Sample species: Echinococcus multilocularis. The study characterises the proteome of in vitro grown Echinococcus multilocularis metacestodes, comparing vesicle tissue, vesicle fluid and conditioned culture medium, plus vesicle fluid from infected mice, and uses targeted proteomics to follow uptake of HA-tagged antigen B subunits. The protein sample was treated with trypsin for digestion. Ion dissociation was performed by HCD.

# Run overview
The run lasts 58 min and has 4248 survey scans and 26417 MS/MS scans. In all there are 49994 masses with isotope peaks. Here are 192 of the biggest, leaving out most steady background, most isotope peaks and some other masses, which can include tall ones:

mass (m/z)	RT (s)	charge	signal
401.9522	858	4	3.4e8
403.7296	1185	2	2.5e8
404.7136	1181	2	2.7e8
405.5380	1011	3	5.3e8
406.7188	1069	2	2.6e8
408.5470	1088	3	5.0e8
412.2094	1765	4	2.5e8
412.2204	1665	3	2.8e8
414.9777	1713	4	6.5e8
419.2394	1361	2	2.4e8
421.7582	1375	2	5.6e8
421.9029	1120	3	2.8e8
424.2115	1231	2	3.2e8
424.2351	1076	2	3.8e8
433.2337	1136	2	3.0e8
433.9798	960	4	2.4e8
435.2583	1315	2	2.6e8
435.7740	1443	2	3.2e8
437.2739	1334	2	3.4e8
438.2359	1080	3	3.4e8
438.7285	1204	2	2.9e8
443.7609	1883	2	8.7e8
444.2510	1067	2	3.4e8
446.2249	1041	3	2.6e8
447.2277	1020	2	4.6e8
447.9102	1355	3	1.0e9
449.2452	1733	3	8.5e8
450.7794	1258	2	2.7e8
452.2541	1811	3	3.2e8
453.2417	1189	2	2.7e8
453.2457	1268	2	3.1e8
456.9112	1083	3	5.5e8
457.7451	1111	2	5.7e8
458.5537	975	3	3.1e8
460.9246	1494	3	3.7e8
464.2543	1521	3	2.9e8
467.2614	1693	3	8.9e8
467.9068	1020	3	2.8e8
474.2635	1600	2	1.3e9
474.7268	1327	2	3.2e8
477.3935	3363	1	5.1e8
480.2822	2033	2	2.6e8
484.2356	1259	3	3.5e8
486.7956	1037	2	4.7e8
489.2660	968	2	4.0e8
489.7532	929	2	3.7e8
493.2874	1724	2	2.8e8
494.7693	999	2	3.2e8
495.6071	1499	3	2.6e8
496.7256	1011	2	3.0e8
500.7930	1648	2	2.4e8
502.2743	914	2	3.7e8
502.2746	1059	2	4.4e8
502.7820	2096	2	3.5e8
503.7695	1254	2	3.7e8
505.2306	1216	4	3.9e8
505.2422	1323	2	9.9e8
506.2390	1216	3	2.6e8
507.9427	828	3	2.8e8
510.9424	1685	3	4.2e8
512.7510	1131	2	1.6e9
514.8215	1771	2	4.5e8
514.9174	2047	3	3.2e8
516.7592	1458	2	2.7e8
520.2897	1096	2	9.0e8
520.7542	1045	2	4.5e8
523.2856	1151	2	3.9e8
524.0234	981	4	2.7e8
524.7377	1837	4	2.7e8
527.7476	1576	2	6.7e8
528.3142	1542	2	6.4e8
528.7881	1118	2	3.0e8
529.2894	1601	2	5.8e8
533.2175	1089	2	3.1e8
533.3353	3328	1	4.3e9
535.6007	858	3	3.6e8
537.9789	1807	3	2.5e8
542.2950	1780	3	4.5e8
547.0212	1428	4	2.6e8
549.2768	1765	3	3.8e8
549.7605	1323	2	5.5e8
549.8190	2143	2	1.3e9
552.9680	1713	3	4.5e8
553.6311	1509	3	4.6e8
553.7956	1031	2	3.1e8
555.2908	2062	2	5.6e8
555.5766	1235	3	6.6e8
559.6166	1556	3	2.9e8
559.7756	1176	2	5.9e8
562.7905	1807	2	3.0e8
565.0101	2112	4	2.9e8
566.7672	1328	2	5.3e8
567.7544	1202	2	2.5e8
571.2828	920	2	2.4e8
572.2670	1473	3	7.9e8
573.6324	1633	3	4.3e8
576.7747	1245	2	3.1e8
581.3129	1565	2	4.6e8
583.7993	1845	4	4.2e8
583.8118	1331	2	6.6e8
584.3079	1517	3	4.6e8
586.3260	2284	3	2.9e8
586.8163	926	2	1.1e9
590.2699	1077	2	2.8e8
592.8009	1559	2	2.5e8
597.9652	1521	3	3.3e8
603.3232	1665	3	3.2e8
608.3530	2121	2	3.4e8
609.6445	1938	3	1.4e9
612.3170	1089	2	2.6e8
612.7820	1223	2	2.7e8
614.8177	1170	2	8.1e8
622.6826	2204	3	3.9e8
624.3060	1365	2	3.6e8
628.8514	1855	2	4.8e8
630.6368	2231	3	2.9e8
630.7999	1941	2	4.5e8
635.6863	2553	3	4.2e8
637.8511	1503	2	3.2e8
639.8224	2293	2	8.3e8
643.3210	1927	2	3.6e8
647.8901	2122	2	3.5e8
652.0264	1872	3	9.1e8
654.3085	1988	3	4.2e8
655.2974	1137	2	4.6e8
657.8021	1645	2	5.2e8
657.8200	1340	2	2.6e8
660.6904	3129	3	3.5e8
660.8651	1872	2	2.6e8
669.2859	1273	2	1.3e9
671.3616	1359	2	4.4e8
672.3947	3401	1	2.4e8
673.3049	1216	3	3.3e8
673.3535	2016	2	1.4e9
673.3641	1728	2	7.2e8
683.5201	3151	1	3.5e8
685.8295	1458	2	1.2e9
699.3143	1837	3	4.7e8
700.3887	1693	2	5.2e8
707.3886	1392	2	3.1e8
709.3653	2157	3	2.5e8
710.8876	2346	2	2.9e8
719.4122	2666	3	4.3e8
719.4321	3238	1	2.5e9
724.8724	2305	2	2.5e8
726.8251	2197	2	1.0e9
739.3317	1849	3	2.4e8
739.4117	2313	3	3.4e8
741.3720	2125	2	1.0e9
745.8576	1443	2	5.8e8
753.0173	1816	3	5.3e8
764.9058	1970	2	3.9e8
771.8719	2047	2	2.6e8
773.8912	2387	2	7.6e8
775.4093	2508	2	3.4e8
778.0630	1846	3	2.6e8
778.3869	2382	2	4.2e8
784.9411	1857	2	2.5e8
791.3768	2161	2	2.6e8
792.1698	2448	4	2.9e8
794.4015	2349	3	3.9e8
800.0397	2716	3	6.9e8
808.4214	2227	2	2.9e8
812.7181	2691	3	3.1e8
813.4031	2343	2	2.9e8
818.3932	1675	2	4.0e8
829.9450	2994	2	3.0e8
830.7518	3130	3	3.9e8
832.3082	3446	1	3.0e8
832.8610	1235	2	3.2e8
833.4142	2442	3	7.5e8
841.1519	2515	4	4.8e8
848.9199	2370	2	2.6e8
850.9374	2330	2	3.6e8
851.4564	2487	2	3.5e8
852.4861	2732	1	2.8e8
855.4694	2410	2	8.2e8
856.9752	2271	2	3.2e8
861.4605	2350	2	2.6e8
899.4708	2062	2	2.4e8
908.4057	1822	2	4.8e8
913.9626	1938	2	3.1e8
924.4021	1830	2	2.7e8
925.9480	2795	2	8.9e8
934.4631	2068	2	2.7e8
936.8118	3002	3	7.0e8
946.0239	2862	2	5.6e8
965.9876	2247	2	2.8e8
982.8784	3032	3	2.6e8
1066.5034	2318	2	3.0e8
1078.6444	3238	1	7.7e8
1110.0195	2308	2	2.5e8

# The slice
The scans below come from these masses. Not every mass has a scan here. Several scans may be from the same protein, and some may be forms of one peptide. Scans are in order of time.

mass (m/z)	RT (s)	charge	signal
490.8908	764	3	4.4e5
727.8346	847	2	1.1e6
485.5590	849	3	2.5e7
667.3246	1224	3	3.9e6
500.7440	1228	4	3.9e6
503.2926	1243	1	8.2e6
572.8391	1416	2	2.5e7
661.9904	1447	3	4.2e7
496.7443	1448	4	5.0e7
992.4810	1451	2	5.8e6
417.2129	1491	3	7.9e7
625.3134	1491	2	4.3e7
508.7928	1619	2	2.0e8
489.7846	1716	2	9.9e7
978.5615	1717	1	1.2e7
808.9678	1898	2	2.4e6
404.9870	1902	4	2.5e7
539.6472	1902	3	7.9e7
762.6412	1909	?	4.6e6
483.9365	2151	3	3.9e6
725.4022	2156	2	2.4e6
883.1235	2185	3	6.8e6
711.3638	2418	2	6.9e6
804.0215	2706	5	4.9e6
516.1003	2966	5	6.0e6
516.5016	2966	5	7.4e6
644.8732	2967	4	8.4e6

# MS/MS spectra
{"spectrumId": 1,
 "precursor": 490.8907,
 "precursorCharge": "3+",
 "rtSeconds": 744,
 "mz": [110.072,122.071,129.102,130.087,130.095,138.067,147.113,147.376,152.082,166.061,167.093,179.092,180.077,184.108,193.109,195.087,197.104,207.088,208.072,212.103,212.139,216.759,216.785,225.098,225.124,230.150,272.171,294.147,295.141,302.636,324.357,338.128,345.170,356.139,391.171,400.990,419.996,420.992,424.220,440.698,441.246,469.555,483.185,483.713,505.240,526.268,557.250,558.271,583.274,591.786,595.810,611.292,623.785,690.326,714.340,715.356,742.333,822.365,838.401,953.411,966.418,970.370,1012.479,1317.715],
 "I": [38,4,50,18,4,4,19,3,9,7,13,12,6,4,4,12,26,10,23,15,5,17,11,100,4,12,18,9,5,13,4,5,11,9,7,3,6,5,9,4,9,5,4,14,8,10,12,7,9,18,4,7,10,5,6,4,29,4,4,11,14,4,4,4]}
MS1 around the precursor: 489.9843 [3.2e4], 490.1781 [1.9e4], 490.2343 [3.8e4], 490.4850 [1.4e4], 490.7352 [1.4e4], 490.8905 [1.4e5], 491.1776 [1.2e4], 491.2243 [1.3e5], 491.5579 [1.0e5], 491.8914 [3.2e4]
Peaks accounted for: 147.113 (y1 +K); 294.147 (y2 +M(+15.99)); 505.240 (y4 +PN); 690.326 (y6 +GQ); 558.271 (y10²⁺); 623.785 (y11²⁺ +M); 225.098 (b2 +SH); 356.139 (b3 +M); 207.088 (b4²⁺ +G); 391.171 (b7²⁺ +RPD); 966.418 (b9 +GQ); 483.713 (b9²⁺); 129.102 (y1-H2O); 130.087 (y1-NH3); 230.150 (y2-CH4SO); 441.246 (y4-CH4SO); 838.401 (y8-CH4SO); 526.268 (y10-CH4SO²⁺); 591.786 (y11-CH4SO²⁺); 338.128 (b3-H2O); 197.104 (a2); 469.555 (prec-CH4SO³⁺); 184.108 (int(PN-CO)); 212.103 (int(PN)); 345.170 (int(MGR)); 110.072 (immonium H)
Assignment: SHMGRPDGQPNM(+15.99)K (99%)
Source protein: Phosphoglycerate kinase (EmuJ_001043100, A0A068YDR2)

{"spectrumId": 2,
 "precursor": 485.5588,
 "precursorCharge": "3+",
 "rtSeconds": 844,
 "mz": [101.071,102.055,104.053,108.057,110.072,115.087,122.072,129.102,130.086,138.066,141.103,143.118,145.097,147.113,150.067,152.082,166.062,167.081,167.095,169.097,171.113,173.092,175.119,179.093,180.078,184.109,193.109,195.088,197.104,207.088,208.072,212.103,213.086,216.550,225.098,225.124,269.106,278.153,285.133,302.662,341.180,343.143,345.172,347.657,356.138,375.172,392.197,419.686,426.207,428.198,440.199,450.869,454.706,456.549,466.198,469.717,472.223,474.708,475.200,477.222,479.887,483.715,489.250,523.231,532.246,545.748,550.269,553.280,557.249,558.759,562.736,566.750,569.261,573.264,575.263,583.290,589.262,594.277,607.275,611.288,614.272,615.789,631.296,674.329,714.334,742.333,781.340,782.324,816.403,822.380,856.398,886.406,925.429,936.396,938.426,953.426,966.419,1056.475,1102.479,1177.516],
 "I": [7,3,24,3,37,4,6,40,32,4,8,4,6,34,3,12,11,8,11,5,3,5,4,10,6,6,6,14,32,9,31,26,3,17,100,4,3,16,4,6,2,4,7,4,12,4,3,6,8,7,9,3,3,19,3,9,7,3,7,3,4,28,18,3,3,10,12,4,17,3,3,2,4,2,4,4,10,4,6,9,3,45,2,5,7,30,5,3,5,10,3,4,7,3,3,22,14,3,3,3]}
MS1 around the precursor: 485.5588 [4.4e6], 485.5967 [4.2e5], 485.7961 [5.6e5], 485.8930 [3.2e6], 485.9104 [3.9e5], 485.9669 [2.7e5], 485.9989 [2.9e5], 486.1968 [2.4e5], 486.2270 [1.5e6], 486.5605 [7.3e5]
Compared with scan 1, the neutral mass is about 16.00 Da lighter. Shared peaks include scan 1's b2, b3, b9, b9²⁺ and y1. Shifted by that mass, divided by the ion's charge: scan 1's y2 to 278.153, y4 to 489.250, y6 to 674.329, y10²⁺ to 550.269, y11²⁺ to 615.789.
Peaks accounted for: 147.113 (y1 +K); 278.153 (y2 +M); 392.197 (y3 +N); 489.250 (y4 +P); 674.329 (y6 +GQ); 886.406 (y8 +PD); 550.269 (y10²⁺ +GR); 615.789 (y11²⁺ +M); 456.549 (y12³⁺ +H); 225.098 (b2 +SH); 356.138 (b3 +M); 569.261 (b5 +GR); 285.133 (b5²⁺); 781.340 (b7 +PD); 419.686 (b8²⁺ +G); 966.419 (b9 +Q); 483.715 (b9²⁺); 532.246 (b10²⁺ +P); 1177.516 (b11 +N); 589.262 (b11²⁺); 129.102 (y1-H2O); 130.086 (y1-NH3); 375.172 (y3-NH3); 472.223 (y4-NH3); 607.275 (y11-NH3²⁺); 207.088 (b2-H2O); 474.708 (b9-H2O²⁺); 475.200 (b9-NH3²⁺); 523.231 (b10-H2O²⁺); 197.104 (a2); 938.426 (a9); 479.887 (prec-NH3³⁺); 184.109 (int(PN-CO)); 212.103 (int(PN)); 213.086 (int(PD)); 269.106 (int(HM)); 343.143 (int(PNM)); 345.172 (int(MGR)); 426.207 (int(GRPD)); 101.071 (immonium Q); 104.053 (immonium M); 110.072 (immonium H)
Assignment: SHMGRPDGQPNMK (99%)
Source protein: Phosphoglycerate kinase (EmuJ_001043100, A0A068YDR2)

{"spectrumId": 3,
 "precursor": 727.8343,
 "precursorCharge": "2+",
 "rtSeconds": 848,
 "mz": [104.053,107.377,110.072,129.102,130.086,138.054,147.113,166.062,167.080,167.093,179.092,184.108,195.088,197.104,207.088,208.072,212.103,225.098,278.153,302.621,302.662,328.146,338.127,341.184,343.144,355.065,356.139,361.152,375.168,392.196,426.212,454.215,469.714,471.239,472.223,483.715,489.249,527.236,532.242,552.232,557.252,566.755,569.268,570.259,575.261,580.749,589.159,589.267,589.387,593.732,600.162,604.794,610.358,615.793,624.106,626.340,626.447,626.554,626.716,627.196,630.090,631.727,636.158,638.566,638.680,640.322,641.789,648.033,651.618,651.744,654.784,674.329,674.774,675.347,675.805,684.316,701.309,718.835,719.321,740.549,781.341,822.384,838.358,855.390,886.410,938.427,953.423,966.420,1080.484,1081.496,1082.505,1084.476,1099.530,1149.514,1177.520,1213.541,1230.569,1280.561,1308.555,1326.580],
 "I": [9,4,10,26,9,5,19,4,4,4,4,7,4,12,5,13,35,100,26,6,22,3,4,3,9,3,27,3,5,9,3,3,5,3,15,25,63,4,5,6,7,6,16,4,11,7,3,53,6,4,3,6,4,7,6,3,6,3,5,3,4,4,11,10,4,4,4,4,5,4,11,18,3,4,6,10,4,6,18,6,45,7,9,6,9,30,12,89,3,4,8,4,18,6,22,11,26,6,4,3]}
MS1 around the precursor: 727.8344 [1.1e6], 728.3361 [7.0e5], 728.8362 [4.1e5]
The same neutral mass as scan 2, in a different charge state and at about the same time. Shared peaks include that scan's b11²⁺, y1, y2, y3, y4, y6, y8 and y11²⁺.
Peaks accounted for: 147.113 (y1 +K); 278.153 (y2 +M); 392.196 (y3 +N); 489.249 (y4 +P); 674.329 (y6 +GQ); 886.410 (y8 +PD); 1099.530 (y10 +GR); 1230.569 (y11 +M); 615.793 (y11²⁺); 684.316 (y12²⁺ +H); 225.098 (b2 +SH); 356.139 (b3 +M); 781.341 (b7); 838.358 (b8 +G); 966.420 (b9 +Q); 483.715 (b9²⁺); 532.242 (b10²⁺ +P); 1177.520 (b11 +N); 589.267 (b11²⁺); 1308.555 (b12 +M); 654.784 (b12²⁺); 129.102 (y1-H2O); 130.086 (y1-NH3); 375.168 (y3-NH3); 471.239 (y4-H2O); 472.223 (y4-NH3); 1082.505 (y10-NH3); 1213.541 (y11-NH3); 675.805 (y12-NH3²⁺); 207.088 (b2-H2O); 338.127 (b3-H2O); 552.232 (b5-NH3); 580.749 (b11-NH3²⁺); 197.104 (a2); 328.146 (a3); 938.427 (a9); 1149.514 (a11); 1280.561 (a12); 718.835 (prec-H2O²⁺); 719.321 (prec-NH3²⁺); 184.108 (int(PN-CO)); 212.103 (int(PN)); 343.144 (int(PNM)); 426.212 (int(GRPD)); 104.053 (immonium M); 110.072 (immonium H)
Assignment: SHMGRPDGQPNMK (99%)
Source protein: Phosphoglycerate kinase (EmuJ_001043100, A0A068YDR2)

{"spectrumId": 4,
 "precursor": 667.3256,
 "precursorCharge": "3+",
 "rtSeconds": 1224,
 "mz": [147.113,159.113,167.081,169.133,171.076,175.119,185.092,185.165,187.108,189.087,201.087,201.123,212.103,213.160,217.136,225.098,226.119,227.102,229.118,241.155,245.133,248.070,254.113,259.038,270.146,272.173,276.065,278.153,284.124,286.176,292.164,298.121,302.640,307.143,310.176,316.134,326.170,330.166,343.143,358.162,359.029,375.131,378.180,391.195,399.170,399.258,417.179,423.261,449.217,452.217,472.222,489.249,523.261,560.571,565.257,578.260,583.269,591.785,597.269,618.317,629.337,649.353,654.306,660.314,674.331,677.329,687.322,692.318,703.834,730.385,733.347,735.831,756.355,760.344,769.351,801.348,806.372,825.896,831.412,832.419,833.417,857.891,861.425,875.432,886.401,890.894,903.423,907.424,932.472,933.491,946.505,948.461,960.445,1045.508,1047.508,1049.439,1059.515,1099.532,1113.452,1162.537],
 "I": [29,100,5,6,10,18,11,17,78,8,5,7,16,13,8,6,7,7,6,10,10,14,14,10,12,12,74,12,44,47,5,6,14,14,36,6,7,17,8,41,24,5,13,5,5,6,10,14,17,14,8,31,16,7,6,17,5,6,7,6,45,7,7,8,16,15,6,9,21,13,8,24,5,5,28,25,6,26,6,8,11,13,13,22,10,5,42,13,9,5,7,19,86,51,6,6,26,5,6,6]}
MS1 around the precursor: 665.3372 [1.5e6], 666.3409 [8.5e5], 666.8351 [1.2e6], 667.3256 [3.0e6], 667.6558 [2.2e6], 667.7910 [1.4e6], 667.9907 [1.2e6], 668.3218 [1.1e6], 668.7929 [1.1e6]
Relative to scan 2, this peptide measures about 545.30 Da heavier. Recurring here: that scan's y1, y2, y4, y6 and y8. Moved by the same mass, divided by the ion's charge: that scan's b9²⁺ to 756.355 (b14²⁺ here).
Peaks accounted for: 147.113 (y1 +K); 278.153 (y2 +M); 489.249 (y4 +PN); 245.133 (y4²⁺); 674.331 (y6 +GQ); 886.401 (y8 +PD); 1099.532 (y10 +GR); 735.831 (y13²⁺ +SHM(+15.99)); 801.348 (y14²⁺ +M); 857.891 (y15²⁺ +L); 907.424 (y16²⁺ +V); 187.108 (b2 +SV); 286.176 (b3 +V); 399.258 (b4 +L); 692.318 (b13²⁺); 756.355 (b14²⁺ +Q); 472.222 (y4-NH3); 703.834 (y13-CH4SO²⁺); 769.351 (y14-CH4SO²⁺); 825.896 (y15-CH4SO²⁺); 875.432 (y16-CH4SO²⁺); 948.461 (y17-NH3²⁺); 159.113 (a2); 343.143 (int(PNM))
Assignment: SVVLMSHM(+15.99)GRPDGQPNMK (90%)
Source protein: Phosphoglycerate kinase (EmuJ_001043100, A0A068YDR2)
Further peaks fit a co-eluting peptide: DC(+57.02)VGPEVEAAC(+57.02)K, 2+, precursor 667.79. Ions: 276.065 (b2); 307.143 (y2); 375.131 (b3); 378.180 (y3); 449.217 (y4); 578.260 (y5); 677.329 (y6); 806.372 (y7); 903.423 (y8); 960.445 (y9); 1059.515 (y10)

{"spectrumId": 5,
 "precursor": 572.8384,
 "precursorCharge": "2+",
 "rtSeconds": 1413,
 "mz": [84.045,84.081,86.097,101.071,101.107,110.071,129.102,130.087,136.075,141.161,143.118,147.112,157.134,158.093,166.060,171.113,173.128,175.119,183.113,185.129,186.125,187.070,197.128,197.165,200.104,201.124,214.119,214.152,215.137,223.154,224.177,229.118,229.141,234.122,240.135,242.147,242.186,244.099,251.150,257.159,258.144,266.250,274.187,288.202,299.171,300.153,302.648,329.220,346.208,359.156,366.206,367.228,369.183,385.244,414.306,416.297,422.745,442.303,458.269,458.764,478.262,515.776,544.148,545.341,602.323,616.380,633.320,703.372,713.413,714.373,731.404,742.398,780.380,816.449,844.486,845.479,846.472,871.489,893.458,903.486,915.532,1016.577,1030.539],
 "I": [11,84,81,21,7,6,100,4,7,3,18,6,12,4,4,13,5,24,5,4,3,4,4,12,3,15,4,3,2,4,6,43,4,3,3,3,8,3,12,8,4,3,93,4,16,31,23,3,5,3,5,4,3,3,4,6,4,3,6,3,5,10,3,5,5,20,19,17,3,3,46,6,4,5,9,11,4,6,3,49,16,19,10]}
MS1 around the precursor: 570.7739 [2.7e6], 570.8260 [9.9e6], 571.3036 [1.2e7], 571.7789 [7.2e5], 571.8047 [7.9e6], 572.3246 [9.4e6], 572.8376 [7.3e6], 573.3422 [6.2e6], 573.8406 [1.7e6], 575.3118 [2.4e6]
Peaks accounted for: 175.119 (y1 +R); 274.187 (y2 +V); 602.323 (y5 +NVD); 703.372 (y6 +T); 816.449 (y7 +I); 903.486 (y8 +S); 1016.577 (y9 +L); 242.186 (b2 +KL); 329.220 (b3 +S); 442.303 (b4 +I); 871.489 (b8); 158.093 (y1-NH3); 257.159 (y2-NH3); 224.177 (b2-H2O); 101.107 (a1); 414.306 (a4); 84.081 (immonium K-NH3); 86.097 (immonium L/I)
Assignment: KLSITNVDVR (99%)
Source protein: Phosphoglycerate kinase (EmuJ_001043100, A0A068YDR2)
Further peaks fit a co-eluting peptide: IDAIDAEKLR, 2+, precursor 572.32. Ions: 229.118 (b2); 288.202 (y2); 300.153 (b3); 416.297 (y3); 545.341 (y4); 616.380 (y5); 731.404 (y6); 844.486 (y7); 915.532 (y8)

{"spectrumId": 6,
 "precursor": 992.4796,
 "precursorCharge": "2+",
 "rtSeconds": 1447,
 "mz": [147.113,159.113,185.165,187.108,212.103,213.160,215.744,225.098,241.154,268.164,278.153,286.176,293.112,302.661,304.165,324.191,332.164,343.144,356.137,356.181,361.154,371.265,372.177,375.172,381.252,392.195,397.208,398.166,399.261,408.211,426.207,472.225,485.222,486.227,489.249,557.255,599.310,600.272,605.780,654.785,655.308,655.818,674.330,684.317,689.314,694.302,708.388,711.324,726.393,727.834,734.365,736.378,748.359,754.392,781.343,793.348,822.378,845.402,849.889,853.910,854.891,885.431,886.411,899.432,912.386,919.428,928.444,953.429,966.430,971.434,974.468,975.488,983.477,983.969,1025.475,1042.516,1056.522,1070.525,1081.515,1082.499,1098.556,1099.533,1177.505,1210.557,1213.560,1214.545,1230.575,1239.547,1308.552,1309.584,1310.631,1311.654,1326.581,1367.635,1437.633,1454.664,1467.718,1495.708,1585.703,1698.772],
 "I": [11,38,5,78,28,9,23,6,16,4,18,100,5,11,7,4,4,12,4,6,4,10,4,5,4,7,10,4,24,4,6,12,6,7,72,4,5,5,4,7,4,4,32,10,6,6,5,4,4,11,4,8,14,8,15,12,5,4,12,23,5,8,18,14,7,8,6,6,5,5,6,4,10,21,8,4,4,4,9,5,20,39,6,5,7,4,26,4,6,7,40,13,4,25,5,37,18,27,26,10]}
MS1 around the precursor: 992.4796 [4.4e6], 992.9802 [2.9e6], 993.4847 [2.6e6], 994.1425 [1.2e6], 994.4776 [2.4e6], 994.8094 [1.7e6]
Relative to scan 4, the neutral mass is about 16.01 Da lighter. The peaks in common include scan 4's b3, b4, y1, y2, y4, y6, y8 and y10. Shifted by that mass, divided by the ion's charge: that scan's b14²⁺ to 748.359, y13²⁺ to 727.834, y14²⁺ to 793.348, y15²⁺ to 849.889, y16²⁺ to 899.432.
Peaks accounted for: 147.113 (y1 +K); 278.153 (y2 +M); 392.195 (y3 +N); 489.249 (y4 +P); 674.330 (y6 +GQ); 886.411 (y8 +PD); 1042.516 (y9 +R); 1099.533 (y10 +G); 1230.575 (y11 +M); 684.317 (y12²⁺ +H); 1454.664 (y13 +S); 727.834 (y13²⁺); 1585.703 (y14 +M); 793.348 (y14²⁺); 1698.772 (y15 +L); 849.889 (y15²⁺); 899.432 (y16²⁺ +V); 187.108 (b2 +SV); 286.176 (b3 +V); 399.261 (b4 +L); 754.392 (b7 +MSH); 885.431 (b8 +M); 1098.556 (b10 +GR); 1310.631 (b12 +PD); 655.818 (b12²⁺); 1495.708 (b14 +GQ); 748.359 (b14²⁺); 853.910 (b16²⁺ +PN); 919.428 (b17²⁺ +M); 375.172 (y3-NH3); 472.225 (y4-NH3); 1025.475 (y9-NH3); 1082.499 (y10-NH3); 1437.633 (y13-NH3); 268.164 (b3-H2O); 381.252 (b4-H2O); 736.378 (b7-H2O); 845.402 (b16-NH3²⁺); 159.113 (a2); 371.265 (a4); 726.393 (a7); 1467.718 (a14); 983.477 (prec-H2O²⁺); 983.969 (prec-NH3²⁺); 185.165 (int(VL-CO)); 212.103 (int(PN)); 213.160 (int(VL)); 225.098 (int(SH)); 332.164 (int(LMS)); 343.144 (int(PNM)); 356.137 (int(MSH)); 398.166 (int(PDGQ)); 426.207 (int(GRPD))
Assignment: SVVLMSHMGRPDGQPNMK (99%)
Source protein: Phosphoglycerate kinase (EmuJ_001043100, A0A068YDR2)

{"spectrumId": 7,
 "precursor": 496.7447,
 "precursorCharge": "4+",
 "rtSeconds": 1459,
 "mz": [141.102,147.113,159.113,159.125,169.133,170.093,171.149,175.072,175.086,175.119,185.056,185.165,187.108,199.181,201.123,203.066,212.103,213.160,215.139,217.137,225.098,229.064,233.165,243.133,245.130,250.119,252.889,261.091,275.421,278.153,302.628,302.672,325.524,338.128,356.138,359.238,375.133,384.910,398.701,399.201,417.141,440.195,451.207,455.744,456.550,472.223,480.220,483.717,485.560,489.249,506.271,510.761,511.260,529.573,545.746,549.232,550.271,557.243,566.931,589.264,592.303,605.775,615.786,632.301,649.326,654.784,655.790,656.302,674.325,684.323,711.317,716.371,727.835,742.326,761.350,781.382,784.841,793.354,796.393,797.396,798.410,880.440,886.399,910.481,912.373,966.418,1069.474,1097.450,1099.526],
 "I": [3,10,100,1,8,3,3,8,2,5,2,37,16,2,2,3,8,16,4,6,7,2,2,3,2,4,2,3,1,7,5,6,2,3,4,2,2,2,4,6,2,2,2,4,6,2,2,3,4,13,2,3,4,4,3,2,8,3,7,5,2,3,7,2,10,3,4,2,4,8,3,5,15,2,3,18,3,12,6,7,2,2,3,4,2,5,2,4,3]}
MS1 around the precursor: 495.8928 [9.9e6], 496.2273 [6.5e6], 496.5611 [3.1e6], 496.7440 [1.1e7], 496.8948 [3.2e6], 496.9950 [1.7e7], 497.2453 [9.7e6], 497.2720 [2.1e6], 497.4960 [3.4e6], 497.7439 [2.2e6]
Same neutral mass as scan 6, in a different charge state and at about the same time. The peaks in common include that scan's y1, y2, y4, y6, y8, y10, y13²⁺ and y14²⁺.
Peaks accounted for: 147.113 (y1 +K); 278.153 (y2 +M); 489.249 (y4 +PN); 245.130 (y4²⁺); 674.325 (y6 +GQ); 886.399 (y8 +PD); 1099.526 (y10 +GR); 550.271 (y10²⁺); 615.786 (y11²⁺ +M); 727.835 (y13²⁺ +SH); 485.560 (y13³⁺); 793.354 (y14²⁺ +M); 566.931 (y15³⁺ +L); 187.108 (b2 +SV); 399.201 (b11³⁺); 684.323 (b13²⁺ +DG); 456.550 (b13³⁺); 472.223 (y4-NH3); 784.841 (y14-NH3²⁺); 159.113 (a2); 185.165 (int(VL-CO)); 212.103 (int(PN)); 213.160 (int(VL)); 225.098 (int(SH)); 338.128 (int(MSH-H2O)); 356.138 (int(MSH))
Assignment: SVVLMSHMGRPDGQPNMK (99%)
Source protein: Phosphoglycerate kinase (EmuJ_001043100, A0A068YDR2)

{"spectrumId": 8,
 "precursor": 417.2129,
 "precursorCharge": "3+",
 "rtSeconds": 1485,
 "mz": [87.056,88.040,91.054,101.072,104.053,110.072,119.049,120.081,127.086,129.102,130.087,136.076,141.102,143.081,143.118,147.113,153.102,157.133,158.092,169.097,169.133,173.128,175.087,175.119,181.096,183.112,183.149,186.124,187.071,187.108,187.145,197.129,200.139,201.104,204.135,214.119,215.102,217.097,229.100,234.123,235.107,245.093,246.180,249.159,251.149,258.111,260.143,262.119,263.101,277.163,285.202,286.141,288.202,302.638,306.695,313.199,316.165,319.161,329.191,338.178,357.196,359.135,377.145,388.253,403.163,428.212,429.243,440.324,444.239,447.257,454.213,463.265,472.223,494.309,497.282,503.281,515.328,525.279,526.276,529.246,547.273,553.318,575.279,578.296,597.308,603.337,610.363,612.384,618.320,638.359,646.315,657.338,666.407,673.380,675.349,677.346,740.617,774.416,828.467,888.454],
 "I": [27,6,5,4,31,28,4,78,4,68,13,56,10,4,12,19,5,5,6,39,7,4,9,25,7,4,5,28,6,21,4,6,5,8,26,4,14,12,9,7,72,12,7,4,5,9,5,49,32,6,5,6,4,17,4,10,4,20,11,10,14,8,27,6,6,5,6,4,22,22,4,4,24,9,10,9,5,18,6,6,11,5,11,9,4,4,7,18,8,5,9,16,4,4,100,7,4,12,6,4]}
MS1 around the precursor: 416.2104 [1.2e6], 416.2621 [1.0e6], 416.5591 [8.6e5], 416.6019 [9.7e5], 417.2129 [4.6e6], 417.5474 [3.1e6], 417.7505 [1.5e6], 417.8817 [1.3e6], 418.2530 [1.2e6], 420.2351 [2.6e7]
Peaks accounted for: 147.113 (y1 +K); 204.135 (y2 +G); 319.161 (y3 +D); 447.257 (y4 +K); 578.296 (y5 +M); 675.349 (y6 +P); 338.178 (y6²⁺); 774.416 (y7 +V); 888.454 (y8 +N); 215.102 (b2 +VD); 575.279 (b5 +FNV); 129.102 (y1-H2O); 130.087 (y1-NH3); 186.124 (y2-H2O); 429.243 (y4-H2O); 657.338 (y6-H2O); 187.108 (a2); 357.196 (int(PMK)); 377.145 (int(DFN)); 472.223 (int(PMKD)); 529.246 (int(PMKDG)); 87.056 (immonium N); 88.040 (immonium D); 104.053 (immonium M); 120.081 (immonium F)
Assignment: VDFNVPMKDGK (99%)
Source protein: Phosphoglycerate kinase (EmuJ_001043100, A0A068YDR2)
Further peaks fit a co-eluting peptide: ERPAAIPVQIR, 3+, precursor 417.25. Ions: 175.119 (y1); 288.202 (y2); 515.328 (y4); 525.279 (b5); 612.384 (y5); 638.359 (b6)

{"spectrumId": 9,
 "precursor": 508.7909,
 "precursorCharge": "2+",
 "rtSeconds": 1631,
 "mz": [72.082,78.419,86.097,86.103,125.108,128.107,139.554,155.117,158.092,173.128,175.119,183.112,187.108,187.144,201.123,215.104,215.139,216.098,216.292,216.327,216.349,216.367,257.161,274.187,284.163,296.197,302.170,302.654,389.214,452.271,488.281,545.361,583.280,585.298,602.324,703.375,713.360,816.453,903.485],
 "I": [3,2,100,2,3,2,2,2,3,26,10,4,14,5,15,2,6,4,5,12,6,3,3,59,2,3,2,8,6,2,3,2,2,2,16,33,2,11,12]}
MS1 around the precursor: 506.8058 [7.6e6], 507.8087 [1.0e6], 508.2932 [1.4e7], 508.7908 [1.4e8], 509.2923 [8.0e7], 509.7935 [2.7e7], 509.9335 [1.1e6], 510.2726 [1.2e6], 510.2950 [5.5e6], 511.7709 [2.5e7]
Compared with scan 5, this peptide measures about 128.09 Da lighter. The peaks in common include scan 5's y1, y2, y5, y6, y7 and y8. Moved by the same mass: scan 5's b3 to 201.123 (b2 here).
Peaks accounted for: 175.119 (y1 +R); 274.187 (y2 +V); 389.214 (y3 +D); 488.281 (y4 +V); 602.324 (y5 +N); 703.375 (y6 +T); 816.453 (y7 +I); 903.485 (y8 +S); 201.123 (b2 +LS); 158.092 (y1-NH3); 257.161 (y2-NH3); 585.298 (y5-NH3); 183.112 (b2-H2O); 296.197 (b3-H2O); 173.128 (a2); 187.108 (int(VD-CO)); 187.144 (int(IT-CO)); 215.104 (int(VD)); 215.139 (int(IT)); 216.098 (int(TN)); 284.163 (int(SIT-H2O)); 302.170 (int(SIT)); 72.082 (immonium V); 86.097 (immonium L/I)
Assignment: LSITNVDVR (99%)
Source protein: Phosphoglycerate kinase (EmuJ_001043100, A0A068YDR2)

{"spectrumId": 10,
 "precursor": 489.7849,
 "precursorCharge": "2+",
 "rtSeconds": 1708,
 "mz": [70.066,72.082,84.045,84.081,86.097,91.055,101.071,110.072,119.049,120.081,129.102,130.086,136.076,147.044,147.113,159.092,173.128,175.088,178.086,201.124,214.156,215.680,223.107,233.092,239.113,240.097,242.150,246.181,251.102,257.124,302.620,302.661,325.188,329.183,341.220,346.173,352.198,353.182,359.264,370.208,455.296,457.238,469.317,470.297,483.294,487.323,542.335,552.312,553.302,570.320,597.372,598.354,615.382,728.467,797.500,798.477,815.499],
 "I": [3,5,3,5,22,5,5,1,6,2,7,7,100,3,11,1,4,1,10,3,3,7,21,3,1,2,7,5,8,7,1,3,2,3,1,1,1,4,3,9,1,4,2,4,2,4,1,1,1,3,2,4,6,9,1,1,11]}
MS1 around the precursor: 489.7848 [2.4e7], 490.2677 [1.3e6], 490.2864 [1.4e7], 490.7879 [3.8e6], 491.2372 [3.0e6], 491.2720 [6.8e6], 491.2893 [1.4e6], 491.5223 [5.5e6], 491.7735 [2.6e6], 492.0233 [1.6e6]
Peaks accounted for: 147.113 (y1 +K); 246.181 (y2 +V); 359.264 (y3 +I); 487.323 (y4 +Q); 615.382 (y5 +Q); 728.467 (y6 +L); 815.499 (y7 +S); 251.102 (b2 +YS); 129.102 (y1-H2O); 130.086 (y1-NH3); 470.297 (y4-NH3); 598.354 (y5-NH3); 798.477 (y7-NH3); 233.092 (b2-H2O); 346.173 (b3-H2O); 223.107 (a2); 173.128 (int(SL-CO)); 201.124 (int(SL)); 214.156 (int(LQ-CO)); 242.150 (int(LQ)); 257.124 (int(QQ)); 329.183 (int(SLQ)); 341.220 (int(QIV)); 370.208 (int(LQQ)); 457.238 (int(SLQQ)); 483.294 (int(LQQI)); 72.082 (immonium V); 84.045 (immonium Q-NH3); 84.081 (immonium K-NH3); 86.097 (immonium L/I); 101.071 (immonium Q); 136.076 (immonium Y)
Assignment: YSLQQIVK (99%)
Source protein: Phosphoglycerate kinase (EmuJ_001043100, A0A068YDR2)

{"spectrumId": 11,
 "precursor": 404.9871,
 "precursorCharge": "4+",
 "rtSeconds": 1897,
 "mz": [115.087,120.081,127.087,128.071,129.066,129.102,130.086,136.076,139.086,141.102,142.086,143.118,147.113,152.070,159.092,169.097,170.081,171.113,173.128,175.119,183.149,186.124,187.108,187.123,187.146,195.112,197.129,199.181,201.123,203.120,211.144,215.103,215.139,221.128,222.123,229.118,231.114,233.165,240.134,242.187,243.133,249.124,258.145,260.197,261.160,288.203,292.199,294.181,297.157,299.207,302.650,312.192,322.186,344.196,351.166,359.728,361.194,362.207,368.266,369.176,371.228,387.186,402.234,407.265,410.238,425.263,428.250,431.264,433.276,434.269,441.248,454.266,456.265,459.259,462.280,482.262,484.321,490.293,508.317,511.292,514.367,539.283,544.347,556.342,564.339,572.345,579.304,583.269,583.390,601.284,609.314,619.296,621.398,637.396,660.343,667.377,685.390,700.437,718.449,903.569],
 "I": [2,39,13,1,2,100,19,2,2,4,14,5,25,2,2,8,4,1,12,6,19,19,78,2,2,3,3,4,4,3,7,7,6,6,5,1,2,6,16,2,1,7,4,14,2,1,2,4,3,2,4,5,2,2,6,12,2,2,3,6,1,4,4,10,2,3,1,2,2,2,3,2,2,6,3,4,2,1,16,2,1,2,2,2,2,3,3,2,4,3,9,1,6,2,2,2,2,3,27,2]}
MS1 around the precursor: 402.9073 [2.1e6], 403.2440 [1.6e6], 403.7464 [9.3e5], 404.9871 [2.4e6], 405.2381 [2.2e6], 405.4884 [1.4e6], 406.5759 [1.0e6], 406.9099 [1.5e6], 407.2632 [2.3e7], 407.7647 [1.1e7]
Peaks accounted for: 147.113 (y1 +K); 260.197 (y2 +L); 407.265 (y3 +F); 508.317 (y4 +T); 621.398 (y5 +I); 718.449 (y6 +P); 359.728 (y6²⁺); 903.569 (y8 +GK); 637.396 (y11²⁺ +KEL); 425.263 (y11³⁺); 215.103 (b2 +DV); 601.284 (b5 +EKE); 129.102 (y1-H2O); 130.086 (y1-NH3); 242.187 (y2-H2O); 700.437 (y6-H2O); 564.339 (y10-H2O²⁺); 583.269 (b5-H2O); 187.108 (a2); 294.181 (int(PIT-H2O)); 299.207 (int(LGK)); 312.192 (int(PIT)); 344.196 (int(ITF-H2O)); 362.207 (int(ITF)); 369.176 (int(EKE-H2O)); 371.228 (int(KEL)); 387.186 (int(EKE)); 428.250 (int(KELG)); 459.259 (int(PITF)); 572.345 (int(PITFL)); 120.081 (immonium F)
Assignment: DVEKELGKPITFLK (99%)
Source protein: Phosphoglycerate kinase (EmuJ_001043100, A0A068YDR2)

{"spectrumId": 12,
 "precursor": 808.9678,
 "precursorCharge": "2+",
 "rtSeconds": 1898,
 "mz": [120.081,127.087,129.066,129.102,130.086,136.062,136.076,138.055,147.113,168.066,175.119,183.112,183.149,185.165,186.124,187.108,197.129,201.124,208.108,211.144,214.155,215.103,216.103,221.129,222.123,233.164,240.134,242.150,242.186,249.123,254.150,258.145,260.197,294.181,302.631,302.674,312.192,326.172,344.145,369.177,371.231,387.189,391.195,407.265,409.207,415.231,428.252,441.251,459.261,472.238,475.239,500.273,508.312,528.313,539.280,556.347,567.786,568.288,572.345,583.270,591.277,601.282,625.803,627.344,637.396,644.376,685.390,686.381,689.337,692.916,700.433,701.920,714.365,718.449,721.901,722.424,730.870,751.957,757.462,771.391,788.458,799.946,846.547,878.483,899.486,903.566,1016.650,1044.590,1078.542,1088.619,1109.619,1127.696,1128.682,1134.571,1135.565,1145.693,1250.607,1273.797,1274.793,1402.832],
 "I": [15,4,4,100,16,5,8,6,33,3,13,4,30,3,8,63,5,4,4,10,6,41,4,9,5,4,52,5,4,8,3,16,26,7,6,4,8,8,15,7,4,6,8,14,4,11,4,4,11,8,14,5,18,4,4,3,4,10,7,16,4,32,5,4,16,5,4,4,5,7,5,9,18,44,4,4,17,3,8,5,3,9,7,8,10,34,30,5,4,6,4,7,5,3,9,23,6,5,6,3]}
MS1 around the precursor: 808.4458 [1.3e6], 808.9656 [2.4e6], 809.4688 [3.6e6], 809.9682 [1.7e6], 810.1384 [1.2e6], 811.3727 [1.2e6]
Same neutral mass as scan 11, at another charge and at about the same time. Recurring here: that scan's b5, y1, y2, y3, y4, y6, y8 and y11²⁺.
Peaks accounted for: 147.113 (y1 +K); 260.197 (y2 +L); 407.265 (y3 +F); 508.312 (y4 +T); 718.449 (y6 +PI); 846.547 (y7 +K); 903.566 (y8 +G); 1016.650 (y9 +L); 1145.693 (y10 +E); 1273.797 (y11 +K); 637.396 (y11²⁺); 1402.832 (y12 +E); 701.920 (y12²⁺); 215.103 (b2 +DV); 344.145 (b3 +E); 472.238 (b4 +K); 601.282 (b5 +E); 714.365 (b6 +L); 771.391 (b7 +G); 899.486 (b8 +K); 1109.619 (b10 +PI); 129.102 (y1-H2O); 130.086 (y1-NH3); 242.186 (y2-H2O); 700.433 (y6-H2O); 692.916 (y12-H2O²⁺); 583.270 (b5-H2O); 187.108 (a2); 183.149 (int(PI-CO)); 186.124 (int(GK)); 211.144 (int(PI)); 221.129 (int(TF-CO)); 240.134 (int(EK-H2O)); 249.123 (int(TF)); 258.145 (int(EK)); 294.181 (int(PIT-H2O)); 312.192 (int(PIT)); 369.177 (int(EKE-H2O)); 371.231 (int(KEL)); 387.189 (int(EKE)); 428.252 (int(KELG)); 459.261 (int(PITF)); 500.273 (int(EKEL)); 572.345 (int(PITFL)); 120.081 (immonium F); 1274.793 (y11 iso1)
Assignment: DVEKELGKPITFLK (99%)
Source protein: Phosphoglycerate kinase (EmuJ_001043100, A0A068YDR2)

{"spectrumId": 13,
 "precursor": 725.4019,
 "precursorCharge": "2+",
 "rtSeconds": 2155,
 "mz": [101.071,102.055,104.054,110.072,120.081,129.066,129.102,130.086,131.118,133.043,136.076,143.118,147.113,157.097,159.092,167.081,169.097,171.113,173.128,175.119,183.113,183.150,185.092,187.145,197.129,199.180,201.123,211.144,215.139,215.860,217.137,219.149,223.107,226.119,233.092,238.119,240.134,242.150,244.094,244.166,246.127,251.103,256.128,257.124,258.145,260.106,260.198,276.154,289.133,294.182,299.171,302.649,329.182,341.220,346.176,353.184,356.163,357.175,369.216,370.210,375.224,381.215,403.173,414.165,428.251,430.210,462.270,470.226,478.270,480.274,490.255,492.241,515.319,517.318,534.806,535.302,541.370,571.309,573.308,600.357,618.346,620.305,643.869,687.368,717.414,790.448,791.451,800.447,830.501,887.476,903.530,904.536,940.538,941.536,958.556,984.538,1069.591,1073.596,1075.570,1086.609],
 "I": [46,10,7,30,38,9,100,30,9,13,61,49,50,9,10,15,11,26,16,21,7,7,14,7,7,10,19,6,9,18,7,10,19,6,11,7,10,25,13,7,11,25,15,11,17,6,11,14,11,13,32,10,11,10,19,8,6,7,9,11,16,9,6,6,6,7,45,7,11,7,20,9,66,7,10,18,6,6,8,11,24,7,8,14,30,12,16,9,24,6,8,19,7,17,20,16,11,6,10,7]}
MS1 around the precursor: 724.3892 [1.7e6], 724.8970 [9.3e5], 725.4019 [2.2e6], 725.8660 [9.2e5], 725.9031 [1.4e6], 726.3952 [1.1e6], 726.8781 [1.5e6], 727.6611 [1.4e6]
Against scan 10, this peptide measures about 471.23 Da heavier. The peaks in common include that scan's b2 and y1. Shifted by that mass: that scan's y2 to 717.414 (y6 here), y3 to 830.501 (y7 here), y4 to 958.556 (y8 here), y5 to 1086.609 (y9 here).
Peaks accounted for: 147.113 (y1 +K); 276.154 (y2 +E); 375.224 (y3 +V); 490.255 (y4 +D); 618.346 (y5 +K); 717.414 (y6 +V); 830.501 (y7 +I); 958.556 (y8 +Q); 1086.609 (y9 +Q); 600.357 (y10²⁺ +L); 643.869 (y11²⁺ +S); 251.103 (b2 +YS); 492.241 (b4 +LQ); 620.305 (b5 +Q); 1075.570 (b9); 129.102 (y1-H2O); 130.086 (y1-NH3); 258.145 (y2-H2O); 940.538 (y8-H2O); 941.536 (y8-NH3); 1069.591 (y9-NH3); 534.806 (y9-H2O²⁺); 535.302 (y9-NH3²⁺); 233.092 (b2-H2O); 346.176 (b3-H2O); 223.107 (a2); 329.182 (int(SLQ)); 341.220 (int(QIV)); 370.210 (int(LQQ)); 101.071 (immonium Q); 102.055 (immonium E); 136.076 (immonium Y)
Assignment: YSLQQIVKDVEK (99%)
Source protein: Phosphoglycerate kinase (EmuJ_001043100, A0A068YDR2)

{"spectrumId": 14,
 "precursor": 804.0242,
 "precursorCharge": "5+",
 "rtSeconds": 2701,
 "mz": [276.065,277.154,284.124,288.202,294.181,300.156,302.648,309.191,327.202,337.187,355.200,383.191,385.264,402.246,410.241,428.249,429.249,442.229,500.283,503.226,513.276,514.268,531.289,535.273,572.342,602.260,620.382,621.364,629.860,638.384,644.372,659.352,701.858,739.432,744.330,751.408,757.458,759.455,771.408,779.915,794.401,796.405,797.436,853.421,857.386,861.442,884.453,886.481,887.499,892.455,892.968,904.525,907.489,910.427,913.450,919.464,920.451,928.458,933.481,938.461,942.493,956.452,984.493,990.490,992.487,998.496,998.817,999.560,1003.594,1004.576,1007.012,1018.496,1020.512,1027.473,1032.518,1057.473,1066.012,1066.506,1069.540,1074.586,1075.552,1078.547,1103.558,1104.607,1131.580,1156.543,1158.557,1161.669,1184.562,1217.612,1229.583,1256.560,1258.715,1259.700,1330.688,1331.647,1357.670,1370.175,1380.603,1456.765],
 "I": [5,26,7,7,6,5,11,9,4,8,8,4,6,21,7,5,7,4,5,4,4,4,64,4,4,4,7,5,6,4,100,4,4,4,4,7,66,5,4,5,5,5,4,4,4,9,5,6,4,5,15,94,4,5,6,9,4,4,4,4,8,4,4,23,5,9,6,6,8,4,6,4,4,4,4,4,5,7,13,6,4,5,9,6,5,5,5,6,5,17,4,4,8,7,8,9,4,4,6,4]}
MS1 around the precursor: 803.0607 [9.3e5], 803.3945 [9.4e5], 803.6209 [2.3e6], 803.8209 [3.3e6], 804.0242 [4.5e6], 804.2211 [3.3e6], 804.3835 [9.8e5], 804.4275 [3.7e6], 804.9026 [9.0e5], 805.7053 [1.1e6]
Peaks accounted for: 288.202 (y2 +LR); 402.246 (y3 +N); 531.289 (y4 +E); 644.372 (y5 +L); 757.458 (y6 +L); 904.525 (y7 +F); 1003.594 (y8 +V); 1161.669 (y10 +GT); 1258.715 (y11 +P); 629.860 (y11²⁺); 300.156 (b3 +ELG); 428.249 (b4 +K); 638.384 (b6 +PI); 739.432 (b7 +T); 751.408 (b13²⁺); 779.915 (b14²⁺ +G); 892.968 (b16²⁺ +PE); 942.493 (b17²⁺ +V); 1007.012 (b18²⁺ +E); 853.421 (b23³⁺); 919.464 (b25³⁺ +PT); 513.276 (y4-H2O); 514.268 (y4-NH3); 887.499 (y7-NH3); 410.241 (b4-H2O); 620.382 (b6-H2O); 621.364 (b6-NH3); 771.408 (b14-NH3²⁺); 884.453 (b16-NH3²⁺); 933.481 (b17-H2O²⁺); 998.496 (b18-NH3²⁺); 1069.540 (b20-NH3²⁺); 1370.175 (b25-NH3²⁺); 276.065 (int(DC(+57.02))); 284.124 (int(GPE)); 355.200 (int(PGTV)); 383.191 (int(VGPE)); 442.229 (int(KDPT)); 503.226 (int(KDC(+57.02)V)); 572.342 (int(PITFL))
Assignment: ELGKPITFLKDC(+57.02)VGPEVEAAC(+57.02)KDPTPGTVFLLENLR via the M+2 peak (99%)
Source protein: Phosphoglycerate kinase (EmuJ_001043100, A0A068YDR2)

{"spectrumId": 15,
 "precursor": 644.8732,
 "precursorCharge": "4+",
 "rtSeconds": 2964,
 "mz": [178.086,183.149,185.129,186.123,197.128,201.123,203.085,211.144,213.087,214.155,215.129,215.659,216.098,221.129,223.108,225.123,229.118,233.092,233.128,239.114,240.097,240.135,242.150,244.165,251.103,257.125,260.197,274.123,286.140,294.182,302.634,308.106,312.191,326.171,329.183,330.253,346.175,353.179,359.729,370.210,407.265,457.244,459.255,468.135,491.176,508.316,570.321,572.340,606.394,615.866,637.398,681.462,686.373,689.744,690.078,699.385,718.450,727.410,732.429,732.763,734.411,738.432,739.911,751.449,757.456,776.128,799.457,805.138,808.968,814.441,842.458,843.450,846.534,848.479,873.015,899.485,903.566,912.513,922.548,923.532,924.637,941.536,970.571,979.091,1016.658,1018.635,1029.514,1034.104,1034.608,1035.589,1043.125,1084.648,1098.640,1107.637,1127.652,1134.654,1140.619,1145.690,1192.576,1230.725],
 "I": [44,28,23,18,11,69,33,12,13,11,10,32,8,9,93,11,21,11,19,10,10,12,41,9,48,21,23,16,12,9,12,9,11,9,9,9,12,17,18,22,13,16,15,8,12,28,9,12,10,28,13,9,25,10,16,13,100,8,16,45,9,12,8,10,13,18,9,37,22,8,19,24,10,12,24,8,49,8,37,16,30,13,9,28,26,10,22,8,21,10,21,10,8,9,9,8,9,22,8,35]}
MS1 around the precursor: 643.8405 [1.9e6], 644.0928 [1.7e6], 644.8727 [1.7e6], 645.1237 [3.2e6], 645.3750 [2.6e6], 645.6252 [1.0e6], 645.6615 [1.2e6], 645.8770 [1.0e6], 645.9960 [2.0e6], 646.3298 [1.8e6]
Compared with scan 12, the neutral mass is about 959.54 Da heavier. Shared peaks include that scan's y2, y3, y4, y6, y8, y9, y10 and y11²⁺.
Peaks accounted for: 260.197 (y2 +LK); 407.265 (y3 +F); 508.316 (y4 +T); 718.450 (y6 +PI); 359.729 (y6²⁺); 903.566 (y8 +GK); 1016.658 (y9 +L); 1145.690 (y10 +E); 637.398 (y11²⁺ +K); 751.449 (y13²⁺ +VE); 808.968 (y14²⁺ +D); 873.015 (y15²⁺ +K); 922.548 (y16²⁺ +V); 979.091 (y17²⁺ +I); 1043.125 (y18²⁺ +Q); 738.432 (y19³⁺ +Q); 776.128 (y20³⁺ +L); 805.138 (y21³⁺ +S); 251.103 (b2 +YS); 970.571 (y17-NH3²⁺); 1034.104 (y18-H2O²⁺); 1034.608 (y18-NH3²⁺); 1098.640 (y19-NH3²⁺); 233.092 (b2-H2O); 346.175 (b3-H2O); 814.441 (b7-H2O); 223.108 (a2); 294.182 (int(PIT-H2O)); 312.191 (int(PIT)); 329.183 (int(SLQ)); 370.210 (int(LQQ)); 457.244 (int(SLQQ)); 572.340 (int(PITFL))
Assignment: YSLQQIVKDVEKELGKPITFLK (99%)
Source protein: Phosphoglycerate kinase (EmuJ_001043100, A0A068YDR2)

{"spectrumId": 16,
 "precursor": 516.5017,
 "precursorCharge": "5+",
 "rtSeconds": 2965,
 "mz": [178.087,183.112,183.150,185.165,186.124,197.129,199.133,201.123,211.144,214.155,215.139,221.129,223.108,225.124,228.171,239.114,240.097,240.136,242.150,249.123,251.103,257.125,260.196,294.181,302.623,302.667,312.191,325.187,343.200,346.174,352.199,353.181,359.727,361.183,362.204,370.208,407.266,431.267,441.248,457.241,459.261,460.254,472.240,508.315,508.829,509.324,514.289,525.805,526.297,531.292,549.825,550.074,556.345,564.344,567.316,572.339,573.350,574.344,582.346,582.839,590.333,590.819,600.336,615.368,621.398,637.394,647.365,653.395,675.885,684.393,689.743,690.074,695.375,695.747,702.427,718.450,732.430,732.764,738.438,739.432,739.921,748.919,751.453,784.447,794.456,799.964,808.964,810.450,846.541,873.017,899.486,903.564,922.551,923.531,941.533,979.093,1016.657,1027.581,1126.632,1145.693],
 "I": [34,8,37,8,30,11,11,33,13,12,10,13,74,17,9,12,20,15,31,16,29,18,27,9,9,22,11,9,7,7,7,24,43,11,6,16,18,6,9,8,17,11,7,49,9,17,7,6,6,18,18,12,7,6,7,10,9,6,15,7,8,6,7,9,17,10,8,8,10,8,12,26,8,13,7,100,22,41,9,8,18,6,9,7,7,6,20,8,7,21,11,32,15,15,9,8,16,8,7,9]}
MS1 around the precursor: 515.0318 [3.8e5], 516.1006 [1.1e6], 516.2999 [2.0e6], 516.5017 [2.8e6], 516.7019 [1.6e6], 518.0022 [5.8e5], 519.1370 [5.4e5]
Peaks accounted for: 260.196 (y2 +LK); 407.266 (y3 +F); 508.315 (y4 +T); 621.398 (y5 +I); 718.450 (y6 +P); 359.727 (y6²⁺); 846.541 (y7 +K); 903.564 (y8 +G); 1016.657 (y9 +L); 508.829 (y9²⁺); 1145.693 (y10 +E); 573.350 (y10²⁺); 637.394 (y11²⁺ +K); 751.453 (y13²⁺ +VE); 808.964 (y14²⁺ +D); 873.017 (y15²⁺ +K); 582.346 (y15³⁺); 922.551 (y16²⁺ +V); 615.368 (y16³⁺); 979.093 (y17²⁺ +I); 695.747 (y18³⁺ +Q); 738.438 (y19³⁺ +Q); 251.103 (b2 +YS); 564.344 (y10-H2O²⁺); 799.964 (y14-H2O²⁺); 346.174 (b3-H2O); 223.108 (a2); 294.181 (int(PIT-H2O)); 312.191 (int(PIT)); 343.200 (int(VKD)); 370.208 (int(LQQ)); 457.241 (int(SLQQ)); 459.261 (int(PITF)); 472.240 (int(KDVE))
Assignment: YSLQQIVKDVEKELGKPITFLK via the M+2 peak (99%)
Source protein: Phosphoglycerate kinase (EmuJ_001043100, A0A068YDR2)

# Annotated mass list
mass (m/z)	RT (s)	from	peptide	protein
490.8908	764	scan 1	SHMGRPDGQPNM(+15.99)K	Phosphoglycerate kinase (A0A068YDR2)
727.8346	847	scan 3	SHMGRPDGQPNMK	Phosphoglycerate kinase (A0A068YDR2)
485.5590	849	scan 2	SHMGRPDGQPNMK	Phosphoglycerate kinase (A0A068YDR2)
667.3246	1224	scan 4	SVVLMSHM(+15.99)GRPDGQPNMK	Phosphoglycerate kinase (A0A068YDR2)
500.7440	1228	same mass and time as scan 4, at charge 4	SVVLMSHM(+15.99)GRPDGQPNMK	Phosphoglycerate kinase (A0A068YDR2)
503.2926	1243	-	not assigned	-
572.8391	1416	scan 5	KLSITNVDVR	Phosphoglycerate kinase (A0A068YDR2)
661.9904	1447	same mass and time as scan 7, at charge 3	SVVLMSHMGRPDGQPNMK	Phosphoglycerate kinase (A0A068YDR2)
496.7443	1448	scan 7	SVVLMSHMGRPDGQPNMK	Phosphoglycerate kinase (A0A068YDR2)
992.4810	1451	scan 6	SVVLMSHMGRPDGQPNMK	Phosphoglycerate kinase (A0A068YDR2)
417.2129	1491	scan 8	VDFNVPMKDGK	Phosphoglycerate kinase (A0A068YDR2)
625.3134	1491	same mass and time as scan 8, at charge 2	VDFNVPMKDGK	Phosphoglycerate kinase (A0A068YDR2)
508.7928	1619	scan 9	LSITNVDVR	Phosphoglycerate kinase (A0A068YDR2)
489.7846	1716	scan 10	YSLQQIVK	Phosphoglycerate kinase (A0A068YDR2)
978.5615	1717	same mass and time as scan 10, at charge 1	YSLQQIVK	Phosphoglycerate kinase (A0A068YDR2)
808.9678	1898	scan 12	DVEKELGKPITFLK	Phosphoglycerate kinase (A0A068YDR2)
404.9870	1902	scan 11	DVEKELGKPITFLK	Phosphoglycerate kinase (A0A068YDR2)
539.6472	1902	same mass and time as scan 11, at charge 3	DVEKELGKPITFLK	Phosphoglycerate kinase (A0A068YDR2)
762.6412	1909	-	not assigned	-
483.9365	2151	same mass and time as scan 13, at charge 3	YSLQQIVKDVEK	Phosphoglycerate kinase (A0A068YDR2)
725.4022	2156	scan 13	YSLQQIVKDVEK	Phosphoglycerate kinase (A0A068YDR2)
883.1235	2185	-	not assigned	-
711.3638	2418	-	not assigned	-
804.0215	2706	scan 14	ELGKPITFLKDC(+57.02)VGPEVEAAC(+57.02)KDPTPGTVFLLENLR via the M+2 peak	Phosphoglycerate kinase (A0A068YDR2)
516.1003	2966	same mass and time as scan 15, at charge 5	YSLQQIVKDVEKELGKPITFLK	Phosphoglycerate kinase (A0A068YDR2)
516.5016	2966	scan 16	YSLQQIVKDVEKELGKPITFLK via the M+2 peak	Phosphoglycerate kinase (A0A068YDR2)
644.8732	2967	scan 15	YSLQQIVKDVEKELGKPITFLK	Phosphoglycerate kinase (A0A068YDR2)

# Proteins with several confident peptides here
- Scans 1, 2, 3, 4, 5, 6, 7, 8, 9, 10, 11, 12, 13, 14, 15 and 16: 10 peptides of Phosphoglycerate kinase (EmuJ_001043100, A0A068YDR2). These scans cover residues 5-14, 22-32 and 56-121 of its 433 residues.